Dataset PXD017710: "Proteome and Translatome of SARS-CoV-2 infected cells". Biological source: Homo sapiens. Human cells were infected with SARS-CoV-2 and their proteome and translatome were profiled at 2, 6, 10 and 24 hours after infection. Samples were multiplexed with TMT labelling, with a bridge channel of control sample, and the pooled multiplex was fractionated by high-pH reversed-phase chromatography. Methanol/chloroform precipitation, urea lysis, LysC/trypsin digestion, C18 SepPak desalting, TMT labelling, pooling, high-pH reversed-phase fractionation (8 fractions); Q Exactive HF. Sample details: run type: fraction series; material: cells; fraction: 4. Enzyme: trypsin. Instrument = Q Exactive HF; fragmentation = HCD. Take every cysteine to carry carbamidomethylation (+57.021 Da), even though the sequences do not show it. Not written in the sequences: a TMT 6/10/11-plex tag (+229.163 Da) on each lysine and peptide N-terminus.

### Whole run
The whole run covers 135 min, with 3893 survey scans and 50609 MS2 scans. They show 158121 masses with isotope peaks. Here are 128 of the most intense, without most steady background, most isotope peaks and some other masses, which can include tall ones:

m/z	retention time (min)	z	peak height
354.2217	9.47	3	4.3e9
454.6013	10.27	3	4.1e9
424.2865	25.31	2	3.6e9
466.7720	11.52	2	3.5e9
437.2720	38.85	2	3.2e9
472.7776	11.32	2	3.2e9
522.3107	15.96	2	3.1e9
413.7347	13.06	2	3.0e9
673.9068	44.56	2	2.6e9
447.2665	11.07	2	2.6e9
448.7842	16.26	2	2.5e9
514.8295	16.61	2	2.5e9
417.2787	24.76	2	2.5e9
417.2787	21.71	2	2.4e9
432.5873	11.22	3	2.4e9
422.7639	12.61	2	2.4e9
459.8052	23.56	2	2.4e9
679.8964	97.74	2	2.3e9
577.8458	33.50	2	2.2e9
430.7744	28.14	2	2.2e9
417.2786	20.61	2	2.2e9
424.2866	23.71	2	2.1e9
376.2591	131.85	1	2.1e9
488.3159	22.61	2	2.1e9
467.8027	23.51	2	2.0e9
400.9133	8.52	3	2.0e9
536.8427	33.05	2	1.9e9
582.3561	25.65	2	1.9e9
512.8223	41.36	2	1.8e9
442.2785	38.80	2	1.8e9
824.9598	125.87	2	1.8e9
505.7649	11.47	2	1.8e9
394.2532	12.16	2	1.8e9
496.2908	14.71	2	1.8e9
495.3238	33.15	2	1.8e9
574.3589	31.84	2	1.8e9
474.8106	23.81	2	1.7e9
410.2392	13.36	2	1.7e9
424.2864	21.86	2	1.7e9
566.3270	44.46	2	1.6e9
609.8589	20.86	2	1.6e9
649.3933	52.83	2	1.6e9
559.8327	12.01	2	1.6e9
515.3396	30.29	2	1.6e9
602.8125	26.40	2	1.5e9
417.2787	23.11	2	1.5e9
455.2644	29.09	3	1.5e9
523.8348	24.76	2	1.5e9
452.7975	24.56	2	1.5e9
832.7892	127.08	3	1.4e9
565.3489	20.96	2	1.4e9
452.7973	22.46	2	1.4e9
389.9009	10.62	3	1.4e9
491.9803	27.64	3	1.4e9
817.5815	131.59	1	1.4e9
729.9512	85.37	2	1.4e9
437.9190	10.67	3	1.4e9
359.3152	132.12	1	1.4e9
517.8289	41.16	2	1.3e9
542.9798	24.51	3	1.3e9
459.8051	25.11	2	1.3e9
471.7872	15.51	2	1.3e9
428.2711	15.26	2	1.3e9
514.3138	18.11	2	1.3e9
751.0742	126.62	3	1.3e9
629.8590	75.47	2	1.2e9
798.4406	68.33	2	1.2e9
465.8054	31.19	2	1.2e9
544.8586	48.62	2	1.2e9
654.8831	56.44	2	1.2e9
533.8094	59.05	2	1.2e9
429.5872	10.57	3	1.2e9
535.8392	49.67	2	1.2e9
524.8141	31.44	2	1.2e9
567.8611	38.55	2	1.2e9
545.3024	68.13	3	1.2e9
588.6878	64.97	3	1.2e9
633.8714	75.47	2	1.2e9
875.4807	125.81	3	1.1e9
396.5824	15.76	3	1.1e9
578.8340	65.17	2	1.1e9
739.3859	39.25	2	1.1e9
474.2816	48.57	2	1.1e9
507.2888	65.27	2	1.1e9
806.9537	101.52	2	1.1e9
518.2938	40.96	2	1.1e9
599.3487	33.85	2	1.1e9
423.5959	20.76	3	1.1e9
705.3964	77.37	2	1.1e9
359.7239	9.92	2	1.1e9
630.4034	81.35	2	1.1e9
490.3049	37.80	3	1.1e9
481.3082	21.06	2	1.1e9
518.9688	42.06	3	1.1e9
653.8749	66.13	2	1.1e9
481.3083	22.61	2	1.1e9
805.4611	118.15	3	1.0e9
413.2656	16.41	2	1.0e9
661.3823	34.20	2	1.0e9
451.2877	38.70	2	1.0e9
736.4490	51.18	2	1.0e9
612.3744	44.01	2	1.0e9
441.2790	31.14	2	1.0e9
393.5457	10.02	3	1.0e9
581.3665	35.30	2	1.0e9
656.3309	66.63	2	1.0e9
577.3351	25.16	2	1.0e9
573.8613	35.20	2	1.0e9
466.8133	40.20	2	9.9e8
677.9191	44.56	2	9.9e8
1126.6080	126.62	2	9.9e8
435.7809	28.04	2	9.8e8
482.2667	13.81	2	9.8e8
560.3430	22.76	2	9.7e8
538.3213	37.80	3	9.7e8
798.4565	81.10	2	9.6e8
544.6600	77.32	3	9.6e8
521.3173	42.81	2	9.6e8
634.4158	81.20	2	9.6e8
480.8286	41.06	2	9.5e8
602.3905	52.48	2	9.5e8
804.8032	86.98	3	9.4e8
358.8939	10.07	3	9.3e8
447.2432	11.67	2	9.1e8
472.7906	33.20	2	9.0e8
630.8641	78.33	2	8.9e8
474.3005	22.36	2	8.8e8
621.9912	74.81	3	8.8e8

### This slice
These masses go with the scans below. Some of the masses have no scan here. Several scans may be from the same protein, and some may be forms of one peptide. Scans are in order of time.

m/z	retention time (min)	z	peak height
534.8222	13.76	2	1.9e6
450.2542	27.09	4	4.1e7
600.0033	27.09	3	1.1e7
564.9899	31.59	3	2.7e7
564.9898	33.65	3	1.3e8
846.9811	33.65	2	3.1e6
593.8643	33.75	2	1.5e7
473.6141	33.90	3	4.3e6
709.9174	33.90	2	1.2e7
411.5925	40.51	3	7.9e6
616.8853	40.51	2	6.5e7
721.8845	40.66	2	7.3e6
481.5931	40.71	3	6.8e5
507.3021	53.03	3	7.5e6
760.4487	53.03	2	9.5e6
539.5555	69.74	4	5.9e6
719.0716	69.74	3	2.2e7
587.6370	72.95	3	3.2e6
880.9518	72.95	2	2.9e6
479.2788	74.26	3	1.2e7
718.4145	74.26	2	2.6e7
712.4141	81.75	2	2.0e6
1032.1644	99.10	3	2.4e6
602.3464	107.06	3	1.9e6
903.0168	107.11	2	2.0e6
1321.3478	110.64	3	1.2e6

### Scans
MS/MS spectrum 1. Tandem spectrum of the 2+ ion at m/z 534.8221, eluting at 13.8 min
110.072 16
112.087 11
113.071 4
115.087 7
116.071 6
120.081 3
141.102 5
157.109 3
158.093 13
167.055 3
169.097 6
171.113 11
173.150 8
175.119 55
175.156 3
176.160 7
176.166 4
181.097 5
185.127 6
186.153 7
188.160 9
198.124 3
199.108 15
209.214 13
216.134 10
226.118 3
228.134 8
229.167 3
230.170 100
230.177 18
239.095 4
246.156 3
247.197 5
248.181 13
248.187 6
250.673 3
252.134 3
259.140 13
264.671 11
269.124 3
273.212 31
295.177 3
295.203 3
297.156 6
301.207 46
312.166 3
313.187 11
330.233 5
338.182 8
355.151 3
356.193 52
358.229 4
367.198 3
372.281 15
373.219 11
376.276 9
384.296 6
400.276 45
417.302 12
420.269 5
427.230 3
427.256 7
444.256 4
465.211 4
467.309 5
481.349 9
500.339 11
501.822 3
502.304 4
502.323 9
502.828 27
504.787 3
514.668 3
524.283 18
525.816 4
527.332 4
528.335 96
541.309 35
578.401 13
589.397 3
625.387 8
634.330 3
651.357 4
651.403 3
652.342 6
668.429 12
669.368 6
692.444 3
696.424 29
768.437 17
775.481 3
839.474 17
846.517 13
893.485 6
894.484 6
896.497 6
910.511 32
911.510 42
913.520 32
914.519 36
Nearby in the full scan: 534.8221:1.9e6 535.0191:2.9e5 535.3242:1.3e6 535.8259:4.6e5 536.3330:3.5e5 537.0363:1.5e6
Identified fragments: y1 +R (175.119) | y3 +PT (373.219) | y4 +A (444.256) | y5 +P (541.309) | y6 +Q (669.368) | y7 +V (768.437) | b1 +A (301.207) | b2 +V (400.276) | b3 +Q (528.335) | b4 +P (625.387) | b5 +A (696.424) | y1-H2O (157.109) | y1-NH3 (158.093) | y2-NH3 (259.140) | y3-NH3 (356.193) | y4-NH3 (427.230) | y5-NH3 (524.283) | y6-H2O (651.357) | y6-NH3 (652.342) | a1 (273.212) | a2 (372.281) | a3 (500.339) | a5 (668.429) | p-H2O(2+) (525.816) | int PA-CO (141.102) | int PA (169.097) | int PT-CO (171.113) | int PT-H2O (181.097) | int QP-CO (198.124) | int PT (199.108) | int QP (226.118) | int VQ (228.134) | int QPA (297.156) | int PAPT (367.198) | immonium R-NH3 (112.087) | whole tag (230.170)
Suggested sequence: AVQPAPTR (99%)

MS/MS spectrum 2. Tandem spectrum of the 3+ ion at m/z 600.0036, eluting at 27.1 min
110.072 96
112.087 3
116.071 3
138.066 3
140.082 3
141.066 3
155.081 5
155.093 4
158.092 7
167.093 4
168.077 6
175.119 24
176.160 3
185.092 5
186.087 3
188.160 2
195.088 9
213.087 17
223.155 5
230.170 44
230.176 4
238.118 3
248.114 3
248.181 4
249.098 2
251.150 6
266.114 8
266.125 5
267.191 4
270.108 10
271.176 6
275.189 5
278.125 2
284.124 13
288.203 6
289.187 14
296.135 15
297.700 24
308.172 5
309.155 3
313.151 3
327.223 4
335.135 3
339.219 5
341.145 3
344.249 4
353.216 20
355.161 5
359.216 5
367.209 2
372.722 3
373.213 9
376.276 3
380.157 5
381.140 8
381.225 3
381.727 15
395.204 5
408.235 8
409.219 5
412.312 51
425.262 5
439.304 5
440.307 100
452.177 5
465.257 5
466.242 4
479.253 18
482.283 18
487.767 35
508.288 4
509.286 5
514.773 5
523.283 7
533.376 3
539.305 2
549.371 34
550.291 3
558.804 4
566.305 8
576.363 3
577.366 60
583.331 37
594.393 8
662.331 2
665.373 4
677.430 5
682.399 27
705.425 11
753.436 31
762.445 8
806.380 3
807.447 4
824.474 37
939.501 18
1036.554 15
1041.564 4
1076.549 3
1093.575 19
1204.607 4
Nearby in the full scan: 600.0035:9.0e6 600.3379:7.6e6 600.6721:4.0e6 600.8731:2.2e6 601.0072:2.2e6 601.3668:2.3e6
Identified fragments: y1 +R (175.119) | y2 +I (288.203) | y3 +H (425.262) | y4 +G (482.283) | y5 +T (583.331) | y6 +V (682.399) | y7 +A (753.436) | y8 +A (824.474) | y9 +D (939.501) | y10 +P (1036.554) | y11 +G (1093.575) | b1 +P (327.223) | b2 +I (440.307) | b3 +H (577.366) | b3(2+) (289.187) | b4 +Q (705.425) | b4(2+) (353.216) | b5 +G (762.445) | b5(2+) (381.727) | b7(2+) +PD (487.767) | b8(2+) +A (523.283) | b9(2+) +A (558.804) | y1-NH3 (158.092) | y2-NH3 (271.176) | y3-NH3 (408.235) | y4-NH3 (465.257) | y5-NH3 (566.305) | y6-NH3 (665.373) | y8-NH3 (807.447) | y11-NH3 (1076.549) | y12-NH3 (1204.607) | b5-H2O(2+) (372.722) | b5-NH3(2+) (373.213) | b7-NH3(2+) (479.253) | b8-NH3(2+) (514.773) | b9-NH3(2+) (550.291) | a2 (412.312) | a3 (549.371) | a4 (677.430) | int GP (155.081) | int GH-CO (167.093) | int PD-CO (185.092) | int QG (186.087) | int GH (195.088) | int PD (213.087) | int IH-CO (223.155) | int IH (251.150) | int HQ (266.125) | int GPD (270.108) | int TGH-H2O (278.125) | int PDA (284.124) | int TGH (296.135) | int GHI (308.172) | int GPDA (341.145) | int PDAA (355.161) | int VTGH (395.204) | int TGHI (409.219) | immonium H (110.072) | immonium R-NH3 (112.087) | whole tag (230.170)
Suggested sequence: PIHQGPDAAVTGHIR (99%)

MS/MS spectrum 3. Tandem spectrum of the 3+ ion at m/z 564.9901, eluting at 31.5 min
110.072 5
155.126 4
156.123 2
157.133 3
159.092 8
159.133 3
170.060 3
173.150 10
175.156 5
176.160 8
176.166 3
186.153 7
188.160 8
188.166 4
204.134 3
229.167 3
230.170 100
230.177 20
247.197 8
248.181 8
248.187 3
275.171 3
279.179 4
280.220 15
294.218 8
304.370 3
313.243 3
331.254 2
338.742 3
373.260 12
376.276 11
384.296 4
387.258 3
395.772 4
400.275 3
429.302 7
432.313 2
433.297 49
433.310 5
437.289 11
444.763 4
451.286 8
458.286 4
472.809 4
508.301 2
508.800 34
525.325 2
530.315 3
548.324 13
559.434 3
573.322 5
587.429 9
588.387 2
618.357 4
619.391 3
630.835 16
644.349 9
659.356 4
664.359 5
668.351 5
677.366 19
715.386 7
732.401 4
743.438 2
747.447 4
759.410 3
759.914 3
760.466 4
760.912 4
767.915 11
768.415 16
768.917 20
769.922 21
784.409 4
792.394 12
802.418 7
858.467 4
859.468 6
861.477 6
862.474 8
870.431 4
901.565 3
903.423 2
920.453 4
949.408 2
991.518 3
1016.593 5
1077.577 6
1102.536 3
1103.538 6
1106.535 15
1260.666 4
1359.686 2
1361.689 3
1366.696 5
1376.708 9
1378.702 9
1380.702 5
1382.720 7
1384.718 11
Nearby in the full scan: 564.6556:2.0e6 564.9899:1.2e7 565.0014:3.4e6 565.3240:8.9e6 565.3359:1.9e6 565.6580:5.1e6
Identified fragments: y1 +K (376.276) | y2 +G (433.297) | y3 +D (548.324) | y4 +E (677.366) | y5 +D (792.394) | y6 +Q (920.453) | y7 +W (1106.535) | b1 +K (587.429) | b1(2+) (294.218) | b2(2+) +W (387.258) | b3 +Q (901.565) | b3(2+) (451.286) | b4 +D (1016.593) | b4(2+) (508.800) | b5(2+) +E (573.322) | b6 +D (1260.666) | b6(2+) (630.835) | y3-H2O (530.315) | y4-H2O (659.356) | y6-NH3 (903.423) | a1 (559.434) | immonium W (159.092) | whole tag (230.170)
Suggested sequence: KWQDEDGK (99%)

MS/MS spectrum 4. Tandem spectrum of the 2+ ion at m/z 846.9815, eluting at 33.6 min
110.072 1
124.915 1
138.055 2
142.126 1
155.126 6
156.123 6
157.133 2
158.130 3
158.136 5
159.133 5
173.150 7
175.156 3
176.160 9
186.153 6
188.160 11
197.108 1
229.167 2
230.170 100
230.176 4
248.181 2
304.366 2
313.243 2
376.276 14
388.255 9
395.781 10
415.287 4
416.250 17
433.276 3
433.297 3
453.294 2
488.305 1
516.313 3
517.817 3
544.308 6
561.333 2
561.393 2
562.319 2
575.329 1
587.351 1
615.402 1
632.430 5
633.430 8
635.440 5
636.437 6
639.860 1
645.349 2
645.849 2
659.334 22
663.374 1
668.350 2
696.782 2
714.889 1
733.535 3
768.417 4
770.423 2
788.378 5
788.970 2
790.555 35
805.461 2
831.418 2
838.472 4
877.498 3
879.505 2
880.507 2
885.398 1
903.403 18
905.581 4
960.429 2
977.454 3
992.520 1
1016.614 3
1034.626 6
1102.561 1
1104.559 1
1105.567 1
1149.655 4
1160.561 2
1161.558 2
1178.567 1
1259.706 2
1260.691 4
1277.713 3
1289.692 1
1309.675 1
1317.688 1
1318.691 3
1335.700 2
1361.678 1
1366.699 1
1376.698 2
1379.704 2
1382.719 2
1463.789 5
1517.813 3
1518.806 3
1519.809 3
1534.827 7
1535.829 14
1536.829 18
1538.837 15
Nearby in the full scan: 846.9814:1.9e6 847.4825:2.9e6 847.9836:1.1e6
Identified fragments: y1 +K (376.276) | y2 +K (733.535) | y3 +G (790.555) | y4 +D (905.581) | y4(2+) (453.294) | y5 +E (1034.626) | y5(2+) (517.817) | y6 +D (1149.655) | y6(2+) (575.329) | y7 +Q (1277.713) | b1 +W (416.250) | b2 +Q (544.308) | b3 +D (659.334) | b4 +E (788.378) | b5 +D (903.403) | b6 +G (960.429) | b7 +K (1317.688) | y5-H2O (1016.614) | y7-H2O (1259.706) | y7-NH3 (1260.691) | b5-H2O (885.398) | a1 (388.255) | a2 (516.313) | a7 (1289.692) | p-NH3(2+) (838.472) | whole tag (230.170)
Suggested sequence: WQDEDGKK (99%)

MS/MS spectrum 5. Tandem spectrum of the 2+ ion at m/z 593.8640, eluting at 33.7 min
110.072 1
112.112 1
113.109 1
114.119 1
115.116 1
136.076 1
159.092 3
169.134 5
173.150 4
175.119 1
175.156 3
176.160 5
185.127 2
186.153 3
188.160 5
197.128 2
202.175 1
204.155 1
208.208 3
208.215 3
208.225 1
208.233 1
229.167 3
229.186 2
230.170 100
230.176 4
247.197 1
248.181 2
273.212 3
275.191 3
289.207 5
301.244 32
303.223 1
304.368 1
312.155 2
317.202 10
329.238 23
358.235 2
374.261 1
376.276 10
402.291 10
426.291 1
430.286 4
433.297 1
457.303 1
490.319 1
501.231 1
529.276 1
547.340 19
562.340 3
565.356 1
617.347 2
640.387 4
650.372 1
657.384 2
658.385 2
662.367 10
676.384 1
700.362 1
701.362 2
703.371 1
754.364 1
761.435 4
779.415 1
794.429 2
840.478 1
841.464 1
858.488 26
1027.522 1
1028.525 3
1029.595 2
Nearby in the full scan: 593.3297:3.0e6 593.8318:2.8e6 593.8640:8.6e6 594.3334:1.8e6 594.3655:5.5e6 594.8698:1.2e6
Identified fragments: y1 +K (376.276) | y2 +N (490.319) | y3 +G (547.340) | y4 +D (662.367) | y5 +V (761.435) | y6 +P (858.488) | b1 +V (329.238) | b2 +P (426.291) | b4 +VD (640.387) | y6-H2O (840.478) | y6-NH3 (841.464) | b6-NH3 (794.429) | a1 (301.244) | int PVD (312.155) | whole tag (230.170)
Suggested sequence: VPVDGNK (99%)

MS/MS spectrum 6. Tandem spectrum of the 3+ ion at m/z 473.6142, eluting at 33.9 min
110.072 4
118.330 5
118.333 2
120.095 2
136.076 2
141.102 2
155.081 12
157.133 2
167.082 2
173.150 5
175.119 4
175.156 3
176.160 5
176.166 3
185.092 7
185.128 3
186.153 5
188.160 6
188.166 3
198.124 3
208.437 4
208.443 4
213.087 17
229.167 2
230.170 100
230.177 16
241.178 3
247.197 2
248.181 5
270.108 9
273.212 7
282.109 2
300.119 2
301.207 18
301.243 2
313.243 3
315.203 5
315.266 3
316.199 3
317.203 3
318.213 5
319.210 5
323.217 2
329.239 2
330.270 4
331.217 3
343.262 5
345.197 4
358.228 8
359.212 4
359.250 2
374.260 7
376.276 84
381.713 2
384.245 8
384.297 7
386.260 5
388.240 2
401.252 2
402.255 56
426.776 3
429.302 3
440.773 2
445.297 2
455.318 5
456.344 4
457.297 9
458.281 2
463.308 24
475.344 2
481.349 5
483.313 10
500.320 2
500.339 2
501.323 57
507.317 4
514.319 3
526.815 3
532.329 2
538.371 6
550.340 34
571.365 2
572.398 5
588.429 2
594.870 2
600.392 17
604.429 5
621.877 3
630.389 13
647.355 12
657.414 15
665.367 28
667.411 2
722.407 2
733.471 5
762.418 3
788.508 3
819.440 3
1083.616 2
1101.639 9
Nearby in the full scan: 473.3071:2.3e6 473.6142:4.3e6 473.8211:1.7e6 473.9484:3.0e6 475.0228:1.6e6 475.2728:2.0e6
Identified fragments: y1 +K (376.276) | y2 +S (463.308) | y3 +S (550.340) | y4 +D (665.367) | y5 +P (762.418) | y5(2+) (381.713) | y6 +G (819.440) | b1 +A (301.207) | b2 +T (402.255) | b3 +V (501.323) | b4 +V (600.392) | b5 +G (657.414) | y1-NH3 (359.250) | y2-H2O (445.297) | y3-H2O (532.329) | y4-H2O (647.355) | b2-H2O (384.245) | b3-H2O (483.313) | a1 (273.212) | a2 (374.260) | a4 (572.398) | int GP (155.081) | int PD-CO (185.092) | int PD (213.087) | int GPD (270.108) | int PDS-H2O (282.109) | int PDS (300.119) | whole tag (230.170)
Suggested sequence: ATVVGPDSSK (99%)

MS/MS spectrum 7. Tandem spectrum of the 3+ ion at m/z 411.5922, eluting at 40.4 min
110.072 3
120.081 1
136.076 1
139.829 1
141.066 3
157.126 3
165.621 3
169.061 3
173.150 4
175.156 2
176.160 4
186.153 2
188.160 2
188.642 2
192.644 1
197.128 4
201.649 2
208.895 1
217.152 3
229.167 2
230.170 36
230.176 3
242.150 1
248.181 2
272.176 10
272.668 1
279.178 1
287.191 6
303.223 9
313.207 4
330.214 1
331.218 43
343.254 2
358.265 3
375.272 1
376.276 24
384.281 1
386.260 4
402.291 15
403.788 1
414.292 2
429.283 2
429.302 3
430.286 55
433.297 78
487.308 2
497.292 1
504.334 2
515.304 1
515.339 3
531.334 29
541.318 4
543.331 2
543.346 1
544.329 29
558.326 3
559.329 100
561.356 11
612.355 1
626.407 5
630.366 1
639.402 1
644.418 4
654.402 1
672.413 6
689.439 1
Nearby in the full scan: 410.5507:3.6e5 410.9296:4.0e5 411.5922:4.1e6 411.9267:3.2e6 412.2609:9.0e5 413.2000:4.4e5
Identified fragments: y1 +K (376.276) | y1(2+) (188.642) | y2 +G (433.297) | y2(2+) (217.152) | y3 +Q (561.356) | b1 +T (331.218) | b2 +V (430.286) | b3 +E (559.329) | b4 +L (672.413) | y1-H2O (358.265) | y3-H2O (543.346) | y3-NH3 (544.329) | y3-NH3(2+) (272.668) | b3-H2O (541.318) | b4-H2O (654.402) | a1 (303.223) | a2 (402.291) | a3 (531.334) | a4 (644.418) | int LQ (242.150) | whole tag (230.170)
Suggested sequence: TVELQGK (99%)

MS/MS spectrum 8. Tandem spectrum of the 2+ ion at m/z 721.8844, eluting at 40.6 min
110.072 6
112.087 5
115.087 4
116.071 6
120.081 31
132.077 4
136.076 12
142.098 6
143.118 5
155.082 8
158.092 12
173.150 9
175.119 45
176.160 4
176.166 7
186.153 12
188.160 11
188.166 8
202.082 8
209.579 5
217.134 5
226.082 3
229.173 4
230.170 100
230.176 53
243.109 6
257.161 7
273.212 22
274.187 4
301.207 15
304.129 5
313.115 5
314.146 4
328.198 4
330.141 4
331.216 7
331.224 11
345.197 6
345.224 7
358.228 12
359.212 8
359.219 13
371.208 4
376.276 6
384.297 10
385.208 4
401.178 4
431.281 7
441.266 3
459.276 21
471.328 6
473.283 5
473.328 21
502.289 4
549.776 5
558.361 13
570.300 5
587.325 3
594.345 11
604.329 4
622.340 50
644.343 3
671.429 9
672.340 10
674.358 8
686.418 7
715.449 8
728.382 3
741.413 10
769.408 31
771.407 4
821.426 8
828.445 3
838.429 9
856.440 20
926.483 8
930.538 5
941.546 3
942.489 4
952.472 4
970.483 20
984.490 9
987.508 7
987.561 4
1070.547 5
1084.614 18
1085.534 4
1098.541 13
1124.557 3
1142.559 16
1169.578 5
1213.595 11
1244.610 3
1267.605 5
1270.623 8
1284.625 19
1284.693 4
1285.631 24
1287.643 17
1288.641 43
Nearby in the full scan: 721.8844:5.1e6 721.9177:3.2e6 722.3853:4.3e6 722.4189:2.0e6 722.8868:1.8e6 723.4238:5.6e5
Identified fragments: y1 +R (175.119) | y2 +V (274.187) | y3 +A (345.224) | y4 +Q (473.283) | y5 +N (587.325) | y6 +S (674.358) | y7 +F (821.426) | y8 +Y (984.490) | y9 +T (1085.534) | y10 +G (1142.559) | b1 +A (301.207) | b2 +G (358.228) | b3 +T (459.276) | b4 +Y (622.340) | b5 +F (769.408) | b6 +S (856.440) | b7 +N (970.483) | b8 +Q (1098.541) | b9 +A (1169.578) | y1-NH3 (158.092) | y2-NH3 (257.161) | y3-NH3 (328.198) | y5-NH3 (570.300) | y10-H2O (1124.557) | b3-H2O (441.266) | b4-H2O (604.329) | b6-H2O (838.429) | b7-H2O (952.472) | a1 (273.212) | a3 (431.281) | a4 (594.345) | a5 (741.413) | a6 (828.445) | a7 (942.489) | a8 (1070.547) | int NQA (314.146) | int SNQ (330.141) | int SNQA (401.178) | immonium R-NH3 (112.087) | immonium F (120.081) | immonium Y (136.076) | whole tag (230.170)
Suggested sequence: AGTYFSNQAVR (99%)

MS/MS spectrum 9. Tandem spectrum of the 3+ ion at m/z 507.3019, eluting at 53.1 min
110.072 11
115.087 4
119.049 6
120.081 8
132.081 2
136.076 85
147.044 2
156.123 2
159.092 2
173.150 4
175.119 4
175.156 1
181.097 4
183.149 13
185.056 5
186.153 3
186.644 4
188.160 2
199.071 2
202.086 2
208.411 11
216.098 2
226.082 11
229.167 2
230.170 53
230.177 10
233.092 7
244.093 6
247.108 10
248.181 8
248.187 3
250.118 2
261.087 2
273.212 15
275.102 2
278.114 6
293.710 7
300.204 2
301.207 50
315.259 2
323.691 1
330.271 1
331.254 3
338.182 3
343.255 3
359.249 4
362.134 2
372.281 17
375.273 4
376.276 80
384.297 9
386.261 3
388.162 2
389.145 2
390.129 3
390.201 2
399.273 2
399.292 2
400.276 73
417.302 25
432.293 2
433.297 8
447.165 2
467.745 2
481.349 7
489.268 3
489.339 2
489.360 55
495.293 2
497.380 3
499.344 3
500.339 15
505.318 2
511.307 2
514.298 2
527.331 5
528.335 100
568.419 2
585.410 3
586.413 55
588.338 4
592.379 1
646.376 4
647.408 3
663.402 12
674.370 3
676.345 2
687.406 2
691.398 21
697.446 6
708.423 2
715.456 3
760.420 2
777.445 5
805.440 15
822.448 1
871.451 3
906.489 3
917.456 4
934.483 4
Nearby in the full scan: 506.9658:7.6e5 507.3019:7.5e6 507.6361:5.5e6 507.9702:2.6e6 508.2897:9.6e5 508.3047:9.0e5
Identified fragments: y1 +K (376.276) | y2 +L (489.360) | y3 +P (586.413) | y3(2+) (293.710) | y4 +E (715.456) | b1 +A (301.207) | b2 +V (400.276) | b3 +Q (528.335) | b4 +Y (691.398) | b5 +N (805.440) | b6 +E (934.483) | y1-NH3 (359.249) | y4-H2O (697.446) | b3-NH3 (511.307) | b4-NH3 (674.370) | b6-NH3 (917.456) | a1 (273.212) | a2 (372.281) | a3 (500.339) | a4 (663.402) | a5 (777.445) | a6 (906.489) | int NE-CO (216.098) | int NE-H2O (226.082) | int NE (244.093) | int YN-CO (250.118) | int YN (278.114) | immonium Y (136.076) | whole tag (230.170)
Suggested sequence: AVQYNEPLK (99%)

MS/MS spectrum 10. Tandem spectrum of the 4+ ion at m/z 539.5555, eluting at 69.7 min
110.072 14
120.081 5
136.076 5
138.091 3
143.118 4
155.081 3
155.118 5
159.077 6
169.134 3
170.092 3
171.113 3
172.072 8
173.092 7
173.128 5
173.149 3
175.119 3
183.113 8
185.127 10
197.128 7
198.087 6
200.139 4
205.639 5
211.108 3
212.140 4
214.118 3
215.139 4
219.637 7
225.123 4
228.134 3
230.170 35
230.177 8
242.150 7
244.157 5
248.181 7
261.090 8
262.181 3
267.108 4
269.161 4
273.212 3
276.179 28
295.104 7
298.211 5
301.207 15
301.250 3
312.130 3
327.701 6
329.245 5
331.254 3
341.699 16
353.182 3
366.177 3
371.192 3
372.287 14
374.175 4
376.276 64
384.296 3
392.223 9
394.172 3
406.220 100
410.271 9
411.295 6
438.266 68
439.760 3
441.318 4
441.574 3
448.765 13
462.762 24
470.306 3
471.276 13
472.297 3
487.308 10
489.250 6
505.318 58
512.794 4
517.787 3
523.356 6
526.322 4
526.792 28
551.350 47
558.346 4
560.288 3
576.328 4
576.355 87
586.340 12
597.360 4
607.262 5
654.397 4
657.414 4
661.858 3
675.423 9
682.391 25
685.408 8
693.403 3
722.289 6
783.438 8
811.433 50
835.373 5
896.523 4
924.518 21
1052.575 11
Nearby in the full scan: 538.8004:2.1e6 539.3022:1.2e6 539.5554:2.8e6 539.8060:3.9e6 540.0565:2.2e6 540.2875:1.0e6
Identified fragments: y1 +K (376.276) | y2 +E (505.318) | y3 +A (576.355) | y4 +V (675.423) | b1 +A (301.207) | b2 +H (438.266) | b2(2+) (219.637) | b3 +L (551.350) | b3(2+) (276.179) | b4 +M (682.391) | b4(2+) (341.699) | b5 +E (811.433) | b5(2+) (406.220) | b6 +I (924.518) | b6(2+) (462.762) | b7 +Q (1052.575) | b7(2+) (526.792) | b8(2+) +V (576.328) | b10(2+) +NG (661.858) | y2-H2O (487.308) | y2-H2O(2+) (244.157) | y3-H2O (558.346) | y4-H2O (657.414) | b7-H2O(2+) (517.787) | a1 (273.212) | a2 (410.271) | a3 (523.356) | a4 (654.397) | a5 (783.438) | a6 (896.523) | int VA-CO (143.118) | int GT (159.077) | int VA (171.113) | int NG (172.072) | int QV-CO (200.139) | int VN (214.118) | int QV (228.134) | int IQ (242.150) | int ME (261.090) | int EIQ-H2O (353.182) | int EIQ (371.192) | int LME (374.175) | immonium H (110.072) | whole tag (230.170)
Suggested sequence: AHLMEIQVNGGTVAEK (99%)

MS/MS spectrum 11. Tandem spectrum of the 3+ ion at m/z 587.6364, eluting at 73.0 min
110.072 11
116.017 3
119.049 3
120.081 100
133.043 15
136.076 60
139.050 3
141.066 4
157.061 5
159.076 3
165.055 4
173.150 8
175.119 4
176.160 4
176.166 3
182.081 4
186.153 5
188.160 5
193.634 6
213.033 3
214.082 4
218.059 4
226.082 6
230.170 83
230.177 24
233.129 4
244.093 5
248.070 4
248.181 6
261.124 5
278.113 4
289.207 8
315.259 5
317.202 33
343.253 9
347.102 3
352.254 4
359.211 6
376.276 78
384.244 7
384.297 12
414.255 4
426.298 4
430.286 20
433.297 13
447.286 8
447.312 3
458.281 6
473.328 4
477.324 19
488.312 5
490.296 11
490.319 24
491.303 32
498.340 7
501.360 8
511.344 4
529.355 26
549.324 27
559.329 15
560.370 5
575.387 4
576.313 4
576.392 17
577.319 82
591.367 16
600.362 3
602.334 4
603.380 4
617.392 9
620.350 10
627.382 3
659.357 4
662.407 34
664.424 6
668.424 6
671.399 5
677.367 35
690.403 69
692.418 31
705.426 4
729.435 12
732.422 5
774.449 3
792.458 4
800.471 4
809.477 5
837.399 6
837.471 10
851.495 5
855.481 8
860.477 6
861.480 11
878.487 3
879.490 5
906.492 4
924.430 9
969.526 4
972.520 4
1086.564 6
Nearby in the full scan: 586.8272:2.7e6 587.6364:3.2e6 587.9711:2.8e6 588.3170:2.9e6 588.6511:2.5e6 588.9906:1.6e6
Identified fragments: y1 +K (376.276) | y2 +D (491.303) | y3 +E (620.350) | y4 +G (677.367) | y5 +C (837.399) | y6 +S (924.430) | b1 +S (317.202) | b2 +P (414.255) | b3 +Y (577.319) | b4 +L (690.403) | b5 +F (837.471) | y3-H2O (602.334) | y4-H2O (659.357) | b6-H2O (906.492) | a1 (289.207) | a3 (549.324) | a4 (662.407) | a5 (809.477) | int CG (218.059) | int PY-CO (233.129) | int SC (248.070) | int PY (261.124) | int CGE (347.102) | immonium F (120.081) | immonium C(cam) (133.043) | immonium Y (136.076) | whole tag (230.170)
Suggested sequence: SPYLFSCGEDK (99%)

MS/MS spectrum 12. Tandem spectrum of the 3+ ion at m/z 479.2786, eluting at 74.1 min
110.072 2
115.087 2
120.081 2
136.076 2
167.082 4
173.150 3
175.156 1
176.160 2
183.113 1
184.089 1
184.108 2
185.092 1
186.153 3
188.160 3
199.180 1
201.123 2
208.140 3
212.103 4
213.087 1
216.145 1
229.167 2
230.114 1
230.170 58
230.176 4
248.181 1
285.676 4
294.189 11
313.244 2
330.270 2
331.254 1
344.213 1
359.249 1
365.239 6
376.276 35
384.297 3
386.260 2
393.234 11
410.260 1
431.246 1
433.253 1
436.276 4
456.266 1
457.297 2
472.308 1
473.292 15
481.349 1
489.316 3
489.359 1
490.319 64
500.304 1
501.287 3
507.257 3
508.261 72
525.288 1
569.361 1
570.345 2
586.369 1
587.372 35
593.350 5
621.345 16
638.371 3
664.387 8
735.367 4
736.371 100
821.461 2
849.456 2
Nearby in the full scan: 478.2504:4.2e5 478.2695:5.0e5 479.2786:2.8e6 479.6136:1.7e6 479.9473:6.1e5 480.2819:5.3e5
Identified fragments: y1 +K (376.276) | y2 +N (490.319) | y3 +P (587.372) | y3(2+) (294.189) | b1 +Y (393.234) | b2 +D (508.261) | b3 +I (621.345) | b4 +D (736.371) | b5 +L (849.456) | y1-NH3 (359.249) | y2-H2O (472.308) | y2-NH3 (473.292) | y3-H2O (569.361) | y3-NH3 (570.345) | y3-NH3(2+) (285.676) | a1 (365.239) | a3 (593.350) | a5 (821.461) | int PN-CO (184.108) | int PN (212.103) | immonium Y (136.076) | whole tag (230.170)
Suggested sequence: YDIDLPNK (99%)

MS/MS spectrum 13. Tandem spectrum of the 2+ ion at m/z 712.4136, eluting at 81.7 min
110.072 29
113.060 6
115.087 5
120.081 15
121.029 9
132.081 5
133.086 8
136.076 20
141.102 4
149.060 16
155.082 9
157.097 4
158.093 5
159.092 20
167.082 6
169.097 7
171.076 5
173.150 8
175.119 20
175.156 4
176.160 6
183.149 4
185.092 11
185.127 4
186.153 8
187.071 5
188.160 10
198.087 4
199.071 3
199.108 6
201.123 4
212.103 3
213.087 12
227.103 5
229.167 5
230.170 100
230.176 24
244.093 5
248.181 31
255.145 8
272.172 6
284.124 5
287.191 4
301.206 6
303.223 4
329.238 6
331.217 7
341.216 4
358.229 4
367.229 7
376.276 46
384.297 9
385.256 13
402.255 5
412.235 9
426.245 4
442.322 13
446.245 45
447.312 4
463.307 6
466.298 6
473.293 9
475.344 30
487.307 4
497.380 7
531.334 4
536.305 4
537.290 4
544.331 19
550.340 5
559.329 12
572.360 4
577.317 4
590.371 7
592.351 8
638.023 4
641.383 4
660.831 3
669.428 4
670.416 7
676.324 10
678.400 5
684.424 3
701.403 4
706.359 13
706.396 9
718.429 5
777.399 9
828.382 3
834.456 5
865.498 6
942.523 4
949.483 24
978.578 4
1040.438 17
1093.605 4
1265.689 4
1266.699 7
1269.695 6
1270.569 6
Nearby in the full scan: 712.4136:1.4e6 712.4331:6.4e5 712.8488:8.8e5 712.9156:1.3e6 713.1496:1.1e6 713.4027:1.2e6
Identified fragments: y1 +K (376.276) | y2 +V (475.344) | y3 +D (590.371) | y4 +Q (718.429) | y5 +F (865.498) | y6 +L (978.578) | y7 +D (1093.605) | b1 +T (331.217) | b2 +D (446.245) | b3 +L (559.329) | b4 +F (706.396) | b5 +Q (834.456) | b6 +D (949.483) | y3-H2O (572.360) | y4-NH3 (701.403) | a1 (303.223) | a3 (531.334) | a4 (678.400) | immonium F (120.081) | whole tag (230.170)
Suggested sequence: TDLFQDVK (99%)

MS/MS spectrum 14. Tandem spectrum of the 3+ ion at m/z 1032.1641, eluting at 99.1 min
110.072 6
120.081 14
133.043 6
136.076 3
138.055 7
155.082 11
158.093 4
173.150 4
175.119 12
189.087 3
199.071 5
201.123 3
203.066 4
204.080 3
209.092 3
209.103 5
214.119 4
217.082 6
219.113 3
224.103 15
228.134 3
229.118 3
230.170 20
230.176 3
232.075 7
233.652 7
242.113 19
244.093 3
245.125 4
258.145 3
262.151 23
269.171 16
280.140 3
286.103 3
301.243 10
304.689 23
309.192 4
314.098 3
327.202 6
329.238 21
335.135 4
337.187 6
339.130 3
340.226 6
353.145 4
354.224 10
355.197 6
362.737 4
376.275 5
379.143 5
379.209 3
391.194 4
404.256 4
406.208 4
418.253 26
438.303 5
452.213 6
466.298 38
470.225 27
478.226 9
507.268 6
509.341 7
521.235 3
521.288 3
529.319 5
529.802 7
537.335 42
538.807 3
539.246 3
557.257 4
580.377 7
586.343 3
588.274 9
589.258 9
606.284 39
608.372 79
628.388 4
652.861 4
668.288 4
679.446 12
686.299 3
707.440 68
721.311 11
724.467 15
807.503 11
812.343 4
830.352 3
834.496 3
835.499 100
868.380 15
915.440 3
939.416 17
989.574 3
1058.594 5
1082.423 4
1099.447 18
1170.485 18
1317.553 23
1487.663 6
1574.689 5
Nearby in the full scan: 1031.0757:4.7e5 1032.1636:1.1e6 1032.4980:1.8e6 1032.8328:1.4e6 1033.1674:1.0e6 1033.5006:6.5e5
Identified fragments: y1 +R (175.119) | y2 +S (262.151) | y3 +E (391.194) | y4 +S (478.226) | y5 +Q (606.284) | y6 +D (721.311) | y7 +F (868.380) | y8 +A (939.416) | y9 +C (1099.447) | y10 +A (1170.485) | y11 +F (1317.553) | y13 +GI (1487.663) | y14 +S (1574.689) | b1 +V (329.238) | b2 +H (466.298) | b2(2+) (233.652) | b3 +A (537.335) | b3(2+) (269.171) | b4 +A (608.372) | b4(2+) (304.689) | b5 +V (707.440) | b5(2+) (354.224) | b6 +Q (835.499) | b6(2+) (418.253) | b8 +PG (989.574) | b9(2+) +S (538.807) | b11(2+) +LD (652.861) | y1-NH3 (158.093) | y2-NH3 (245.125) | y5-H2O (588.274) | y5-NH3 (589.258) | y9-NH3 (1082.423) | b9-H2O (1058.594) | b9-H2O(2+) (529.802) | b10-H2O(2+) (586.343) | a1 (301.243) | a2 (438.303) | a3 (509.341) | a4 (580.377) | a5 (679.446) | a6 (807.503) | int PG (155.082) | int SE-CO (189.087) | int SE-H2O (199.071) | int SL (201.123) | int DS (203.066) | int AC-CO (204.080) | int HA (209.103) | int SE (217.082) | int FA (219.113) | int PGS-H2O (224.103) | int VQ (228.134) | int LD (229.118) | int AC (232.075) | int PGS (242.113) | int DQ (244.093) | int GSL (258.145) | int HAA (280.140) | int PGSL (355.197) | int FAC (379.143) | int HAAV (379.209) | int PGSLD (470.225) | int PGSLDS (557.257) | immonium H (110.072) | immonium F (120.081) | immonium C(cam) (133.043) | whole tag (230.170)
Suggested sequence: VHAAVQPGSLDSESGIFACAFDQSESR (99%)

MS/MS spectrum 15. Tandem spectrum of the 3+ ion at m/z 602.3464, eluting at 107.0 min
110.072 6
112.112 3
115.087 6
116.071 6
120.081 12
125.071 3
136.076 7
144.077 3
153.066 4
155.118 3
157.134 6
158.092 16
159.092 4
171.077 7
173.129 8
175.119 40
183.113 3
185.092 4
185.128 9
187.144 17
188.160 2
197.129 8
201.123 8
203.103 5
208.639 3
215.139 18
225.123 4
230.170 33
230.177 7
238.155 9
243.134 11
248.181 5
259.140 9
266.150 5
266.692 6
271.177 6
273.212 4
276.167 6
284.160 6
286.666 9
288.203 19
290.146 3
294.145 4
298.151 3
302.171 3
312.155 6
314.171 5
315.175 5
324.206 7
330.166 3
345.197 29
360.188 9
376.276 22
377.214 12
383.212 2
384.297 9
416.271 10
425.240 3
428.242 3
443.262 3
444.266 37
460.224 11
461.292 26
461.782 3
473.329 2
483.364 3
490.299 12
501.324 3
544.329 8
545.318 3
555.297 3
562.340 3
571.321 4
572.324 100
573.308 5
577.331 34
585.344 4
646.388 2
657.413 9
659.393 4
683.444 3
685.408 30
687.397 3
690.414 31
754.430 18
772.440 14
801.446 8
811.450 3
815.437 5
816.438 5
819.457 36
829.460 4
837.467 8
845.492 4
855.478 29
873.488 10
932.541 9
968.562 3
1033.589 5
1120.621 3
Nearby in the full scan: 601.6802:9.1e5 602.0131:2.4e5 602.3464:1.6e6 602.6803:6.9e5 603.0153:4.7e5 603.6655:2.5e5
Identified fragments: y1 +R (175.119) | y2 +T (276.167) | y3 +T (377.214) | y4 +I (490.299) | y5 +S (577.331) | y6 +L (690.414) | y7 +E (819.457) | y8 +I (932.541) | y9 +T (1033.589) | y10 +S (1120.621) | b1 +D (345.197) | b2 +V (444.266) | b3 +Q (572.324) | b4 +L (685.408) | b5 +S (772.440) | b6 +T (873.488) | y1-NH3 (158.092) | y2-NH3 (259.140) | y3-NH3 (360.188) | y7-H2O (801.446) | b3-NH3 (555.297) | b5-H2O (754.430) | b6-H2O (855.478) | b7-H2O (968.562) | a2 (416.271) | a3 (544.329) | a4 (657.413) | a6 (845.492) | int LS-CO (173.129) | int LS-H2O (183.113) | int TT-H2O (185.092) | int TI-CO (187.144) | int TI-H2O (197.129) | int LS (201.123) | int TT (203.103) | int TI (215.139) | int IE-H2O (225.123) | int IE (243.134) | int LST-H2O (284.160) | int LST (302.171) | int ELS-H2O (312.155) | int ELS (330.166) | whole tag (230.170)
Suggested sequence: DVQLSTIELSITTR (99%)

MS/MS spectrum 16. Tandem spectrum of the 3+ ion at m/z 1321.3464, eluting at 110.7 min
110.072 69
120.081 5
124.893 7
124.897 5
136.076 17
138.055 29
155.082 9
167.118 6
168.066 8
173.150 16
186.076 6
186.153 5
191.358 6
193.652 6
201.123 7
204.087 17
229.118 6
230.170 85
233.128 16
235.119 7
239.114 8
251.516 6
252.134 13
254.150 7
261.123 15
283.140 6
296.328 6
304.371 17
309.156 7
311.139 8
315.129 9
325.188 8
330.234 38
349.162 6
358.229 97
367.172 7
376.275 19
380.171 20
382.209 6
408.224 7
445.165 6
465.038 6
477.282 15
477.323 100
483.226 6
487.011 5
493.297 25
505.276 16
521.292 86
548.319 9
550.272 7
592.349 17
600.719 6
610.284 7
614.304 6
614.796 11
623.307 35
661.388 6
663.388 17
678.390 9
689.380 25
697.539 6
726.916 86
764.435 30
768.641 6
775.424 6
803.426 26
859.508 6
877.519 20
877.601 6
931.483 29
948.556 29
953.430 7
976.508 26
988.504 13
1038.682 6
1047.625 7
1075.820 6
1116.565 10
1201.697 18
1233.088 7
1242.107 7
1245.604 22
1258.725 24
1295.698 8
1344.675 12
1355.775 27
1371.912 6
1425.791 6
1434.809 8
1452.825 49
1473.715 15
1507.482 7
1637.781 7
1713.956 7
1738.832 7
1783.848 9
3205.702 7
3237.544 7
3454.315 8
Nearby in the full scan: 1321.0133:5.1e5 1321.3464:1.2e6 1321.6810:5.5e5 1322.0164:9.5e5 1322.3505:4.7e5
Identified fragments: y1 +K (376.275) | y2 +T (477.323) | y3 +D (592.349) | y4 +A (663.388) | y5 +T (764.435) | y6 +L (877.519) | y7 +A (948.556) | y8 +V (1047.625) | y10 +PG (1201.697) | y11 +G (1258.725) | y12 +P (1355.775) | y12(2+) (678.390) | y13 +P (1452.825) | y13(2+) (726.916) | b1 +Q (358.229) | b2 +Y (521.292) | b4 +PA (689.380) | b5 +N (803.426) | b6 +Q (931.483) | b7 +G (988.504) | b8 +Q (1116.565) | b9 +E (1245.604) | b10 +V (1344.675) | b11 +E (1473.715) | b13 +YF (1783.848) | y6-H2O (859.508) | y13-H2O (1434.809) | a1 (330.234) | a2 (493.297) | a4 (661.388) | int PG (155.082) | int EV-CO (201.123) | int EV (229.118) | int YP-CO (233.128) | int HP (235.119) | int TH (239.114) | int PPG (252.134) | int PGV (254.150) | int YP (261.123) | int PAN (283.140) | int PGPG (309.156) | int YF (311.139) | int GQE (315.129) | int PGVA (325.188) | int AGTH (367.172) | int PGPGV (408.224) | int PPGPGV (505.276) | immonium H (110.072) | immonium F (120.081) | immonium Y (136.076) | whole tag (230.170)
Suggested sequence: QYPANQGQEVEYFVAGTHPYPPGPGVALTADTK at M+1 (99%)

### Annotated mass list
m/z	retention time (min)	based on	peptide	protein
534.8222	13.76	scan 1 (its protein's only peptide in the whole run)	AVQPAPTR	SH3D19 (rests on one peptide)
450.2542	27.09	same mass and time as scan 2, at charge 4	PIHQGPDAAVTGHIR	COPB1
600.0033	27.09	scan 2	PIHQGPDAAVTGHIR	COPB1
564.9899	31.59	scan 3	KWQDEDGK	RPL3
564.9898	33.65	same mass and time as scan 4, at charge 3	WQDEDGKK	RPL3
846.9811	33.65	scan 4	WQDEDGKK	RPL3
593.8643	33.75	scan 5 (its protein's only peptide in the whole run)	VPVDGNK	CTPS2 (rests on one peptide)
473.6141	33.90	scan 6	ATVVGPDSSK	PDCD11
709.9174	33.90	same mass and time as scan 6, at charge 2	ATVVGPDSSK	PDCD11
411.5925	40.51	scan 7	TVELQGK	RAB10
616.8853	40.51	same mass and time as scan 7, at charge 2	TVELQGK	RAB10
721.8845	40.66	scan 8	AGTYFSNQAVR	PDCD11
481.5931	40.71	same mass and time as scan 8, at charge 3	AGTYFSNQAVR	PDCD11
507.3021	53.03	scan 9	AVQYNEPLK	PDCD11
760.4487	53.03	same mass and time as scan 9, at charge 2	AVQYNEPLK	PDCD11
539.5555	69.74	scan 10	AHLMEIQVNGGTVAEK	RPL3
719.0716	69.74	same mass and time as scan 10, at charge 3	AHLMEIQVNGGTVAEK	RPL3
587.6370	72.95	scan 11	SPYLFSCGEDK	PLRG1
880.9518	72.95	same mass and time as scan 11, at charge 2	SPYLFSCGEDK	PLRG1
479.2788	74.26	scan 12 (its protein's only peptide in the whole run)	YDIDLPNK	ATOX1 (rests on one peptide)
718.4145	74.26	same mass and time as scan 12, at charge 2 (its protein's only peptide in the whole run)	YDIDLPNK	ATOX1 (rests on one peptide)
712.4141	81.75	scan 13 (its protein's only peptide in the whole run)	TDLFQDVK	HSPBAP1 (rests on one peptide)
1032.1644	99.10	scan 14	VHAAVQPGSLDSESGIFACAFDQSESR	PLRG1
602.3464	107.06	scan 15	DVQLSTIELSITTR	AGK
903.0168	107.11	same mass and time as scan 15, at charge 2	DVQLSTIELSITTR	AGK
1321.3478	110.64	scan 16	QYPANQGQEVEYFVAGTHPYPPGPGVALTADTK at M+1	PLRG1

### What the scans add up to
- Scans 3, 4 and 10: 3 peptides of Large ribosomal subunit protein uL3 (RPL3, P39023). These scans cover residues 136-144 and 178-193 of its 403 residues.
- Scans 6, 8 and 9: 3 peptides of Protein RRP5 homolog (PDCD11, Q14690). These scans cover residues 318-328, 1205-1214 and 1684-1692 of its 1871 residues.
- Scans 11, 14 and 16: 3 peptides of Pleiotropic regulator 1 (PLRG1, O43660). These scans cover residues 81-113, 258-268 and 450-476 of its 514 residues.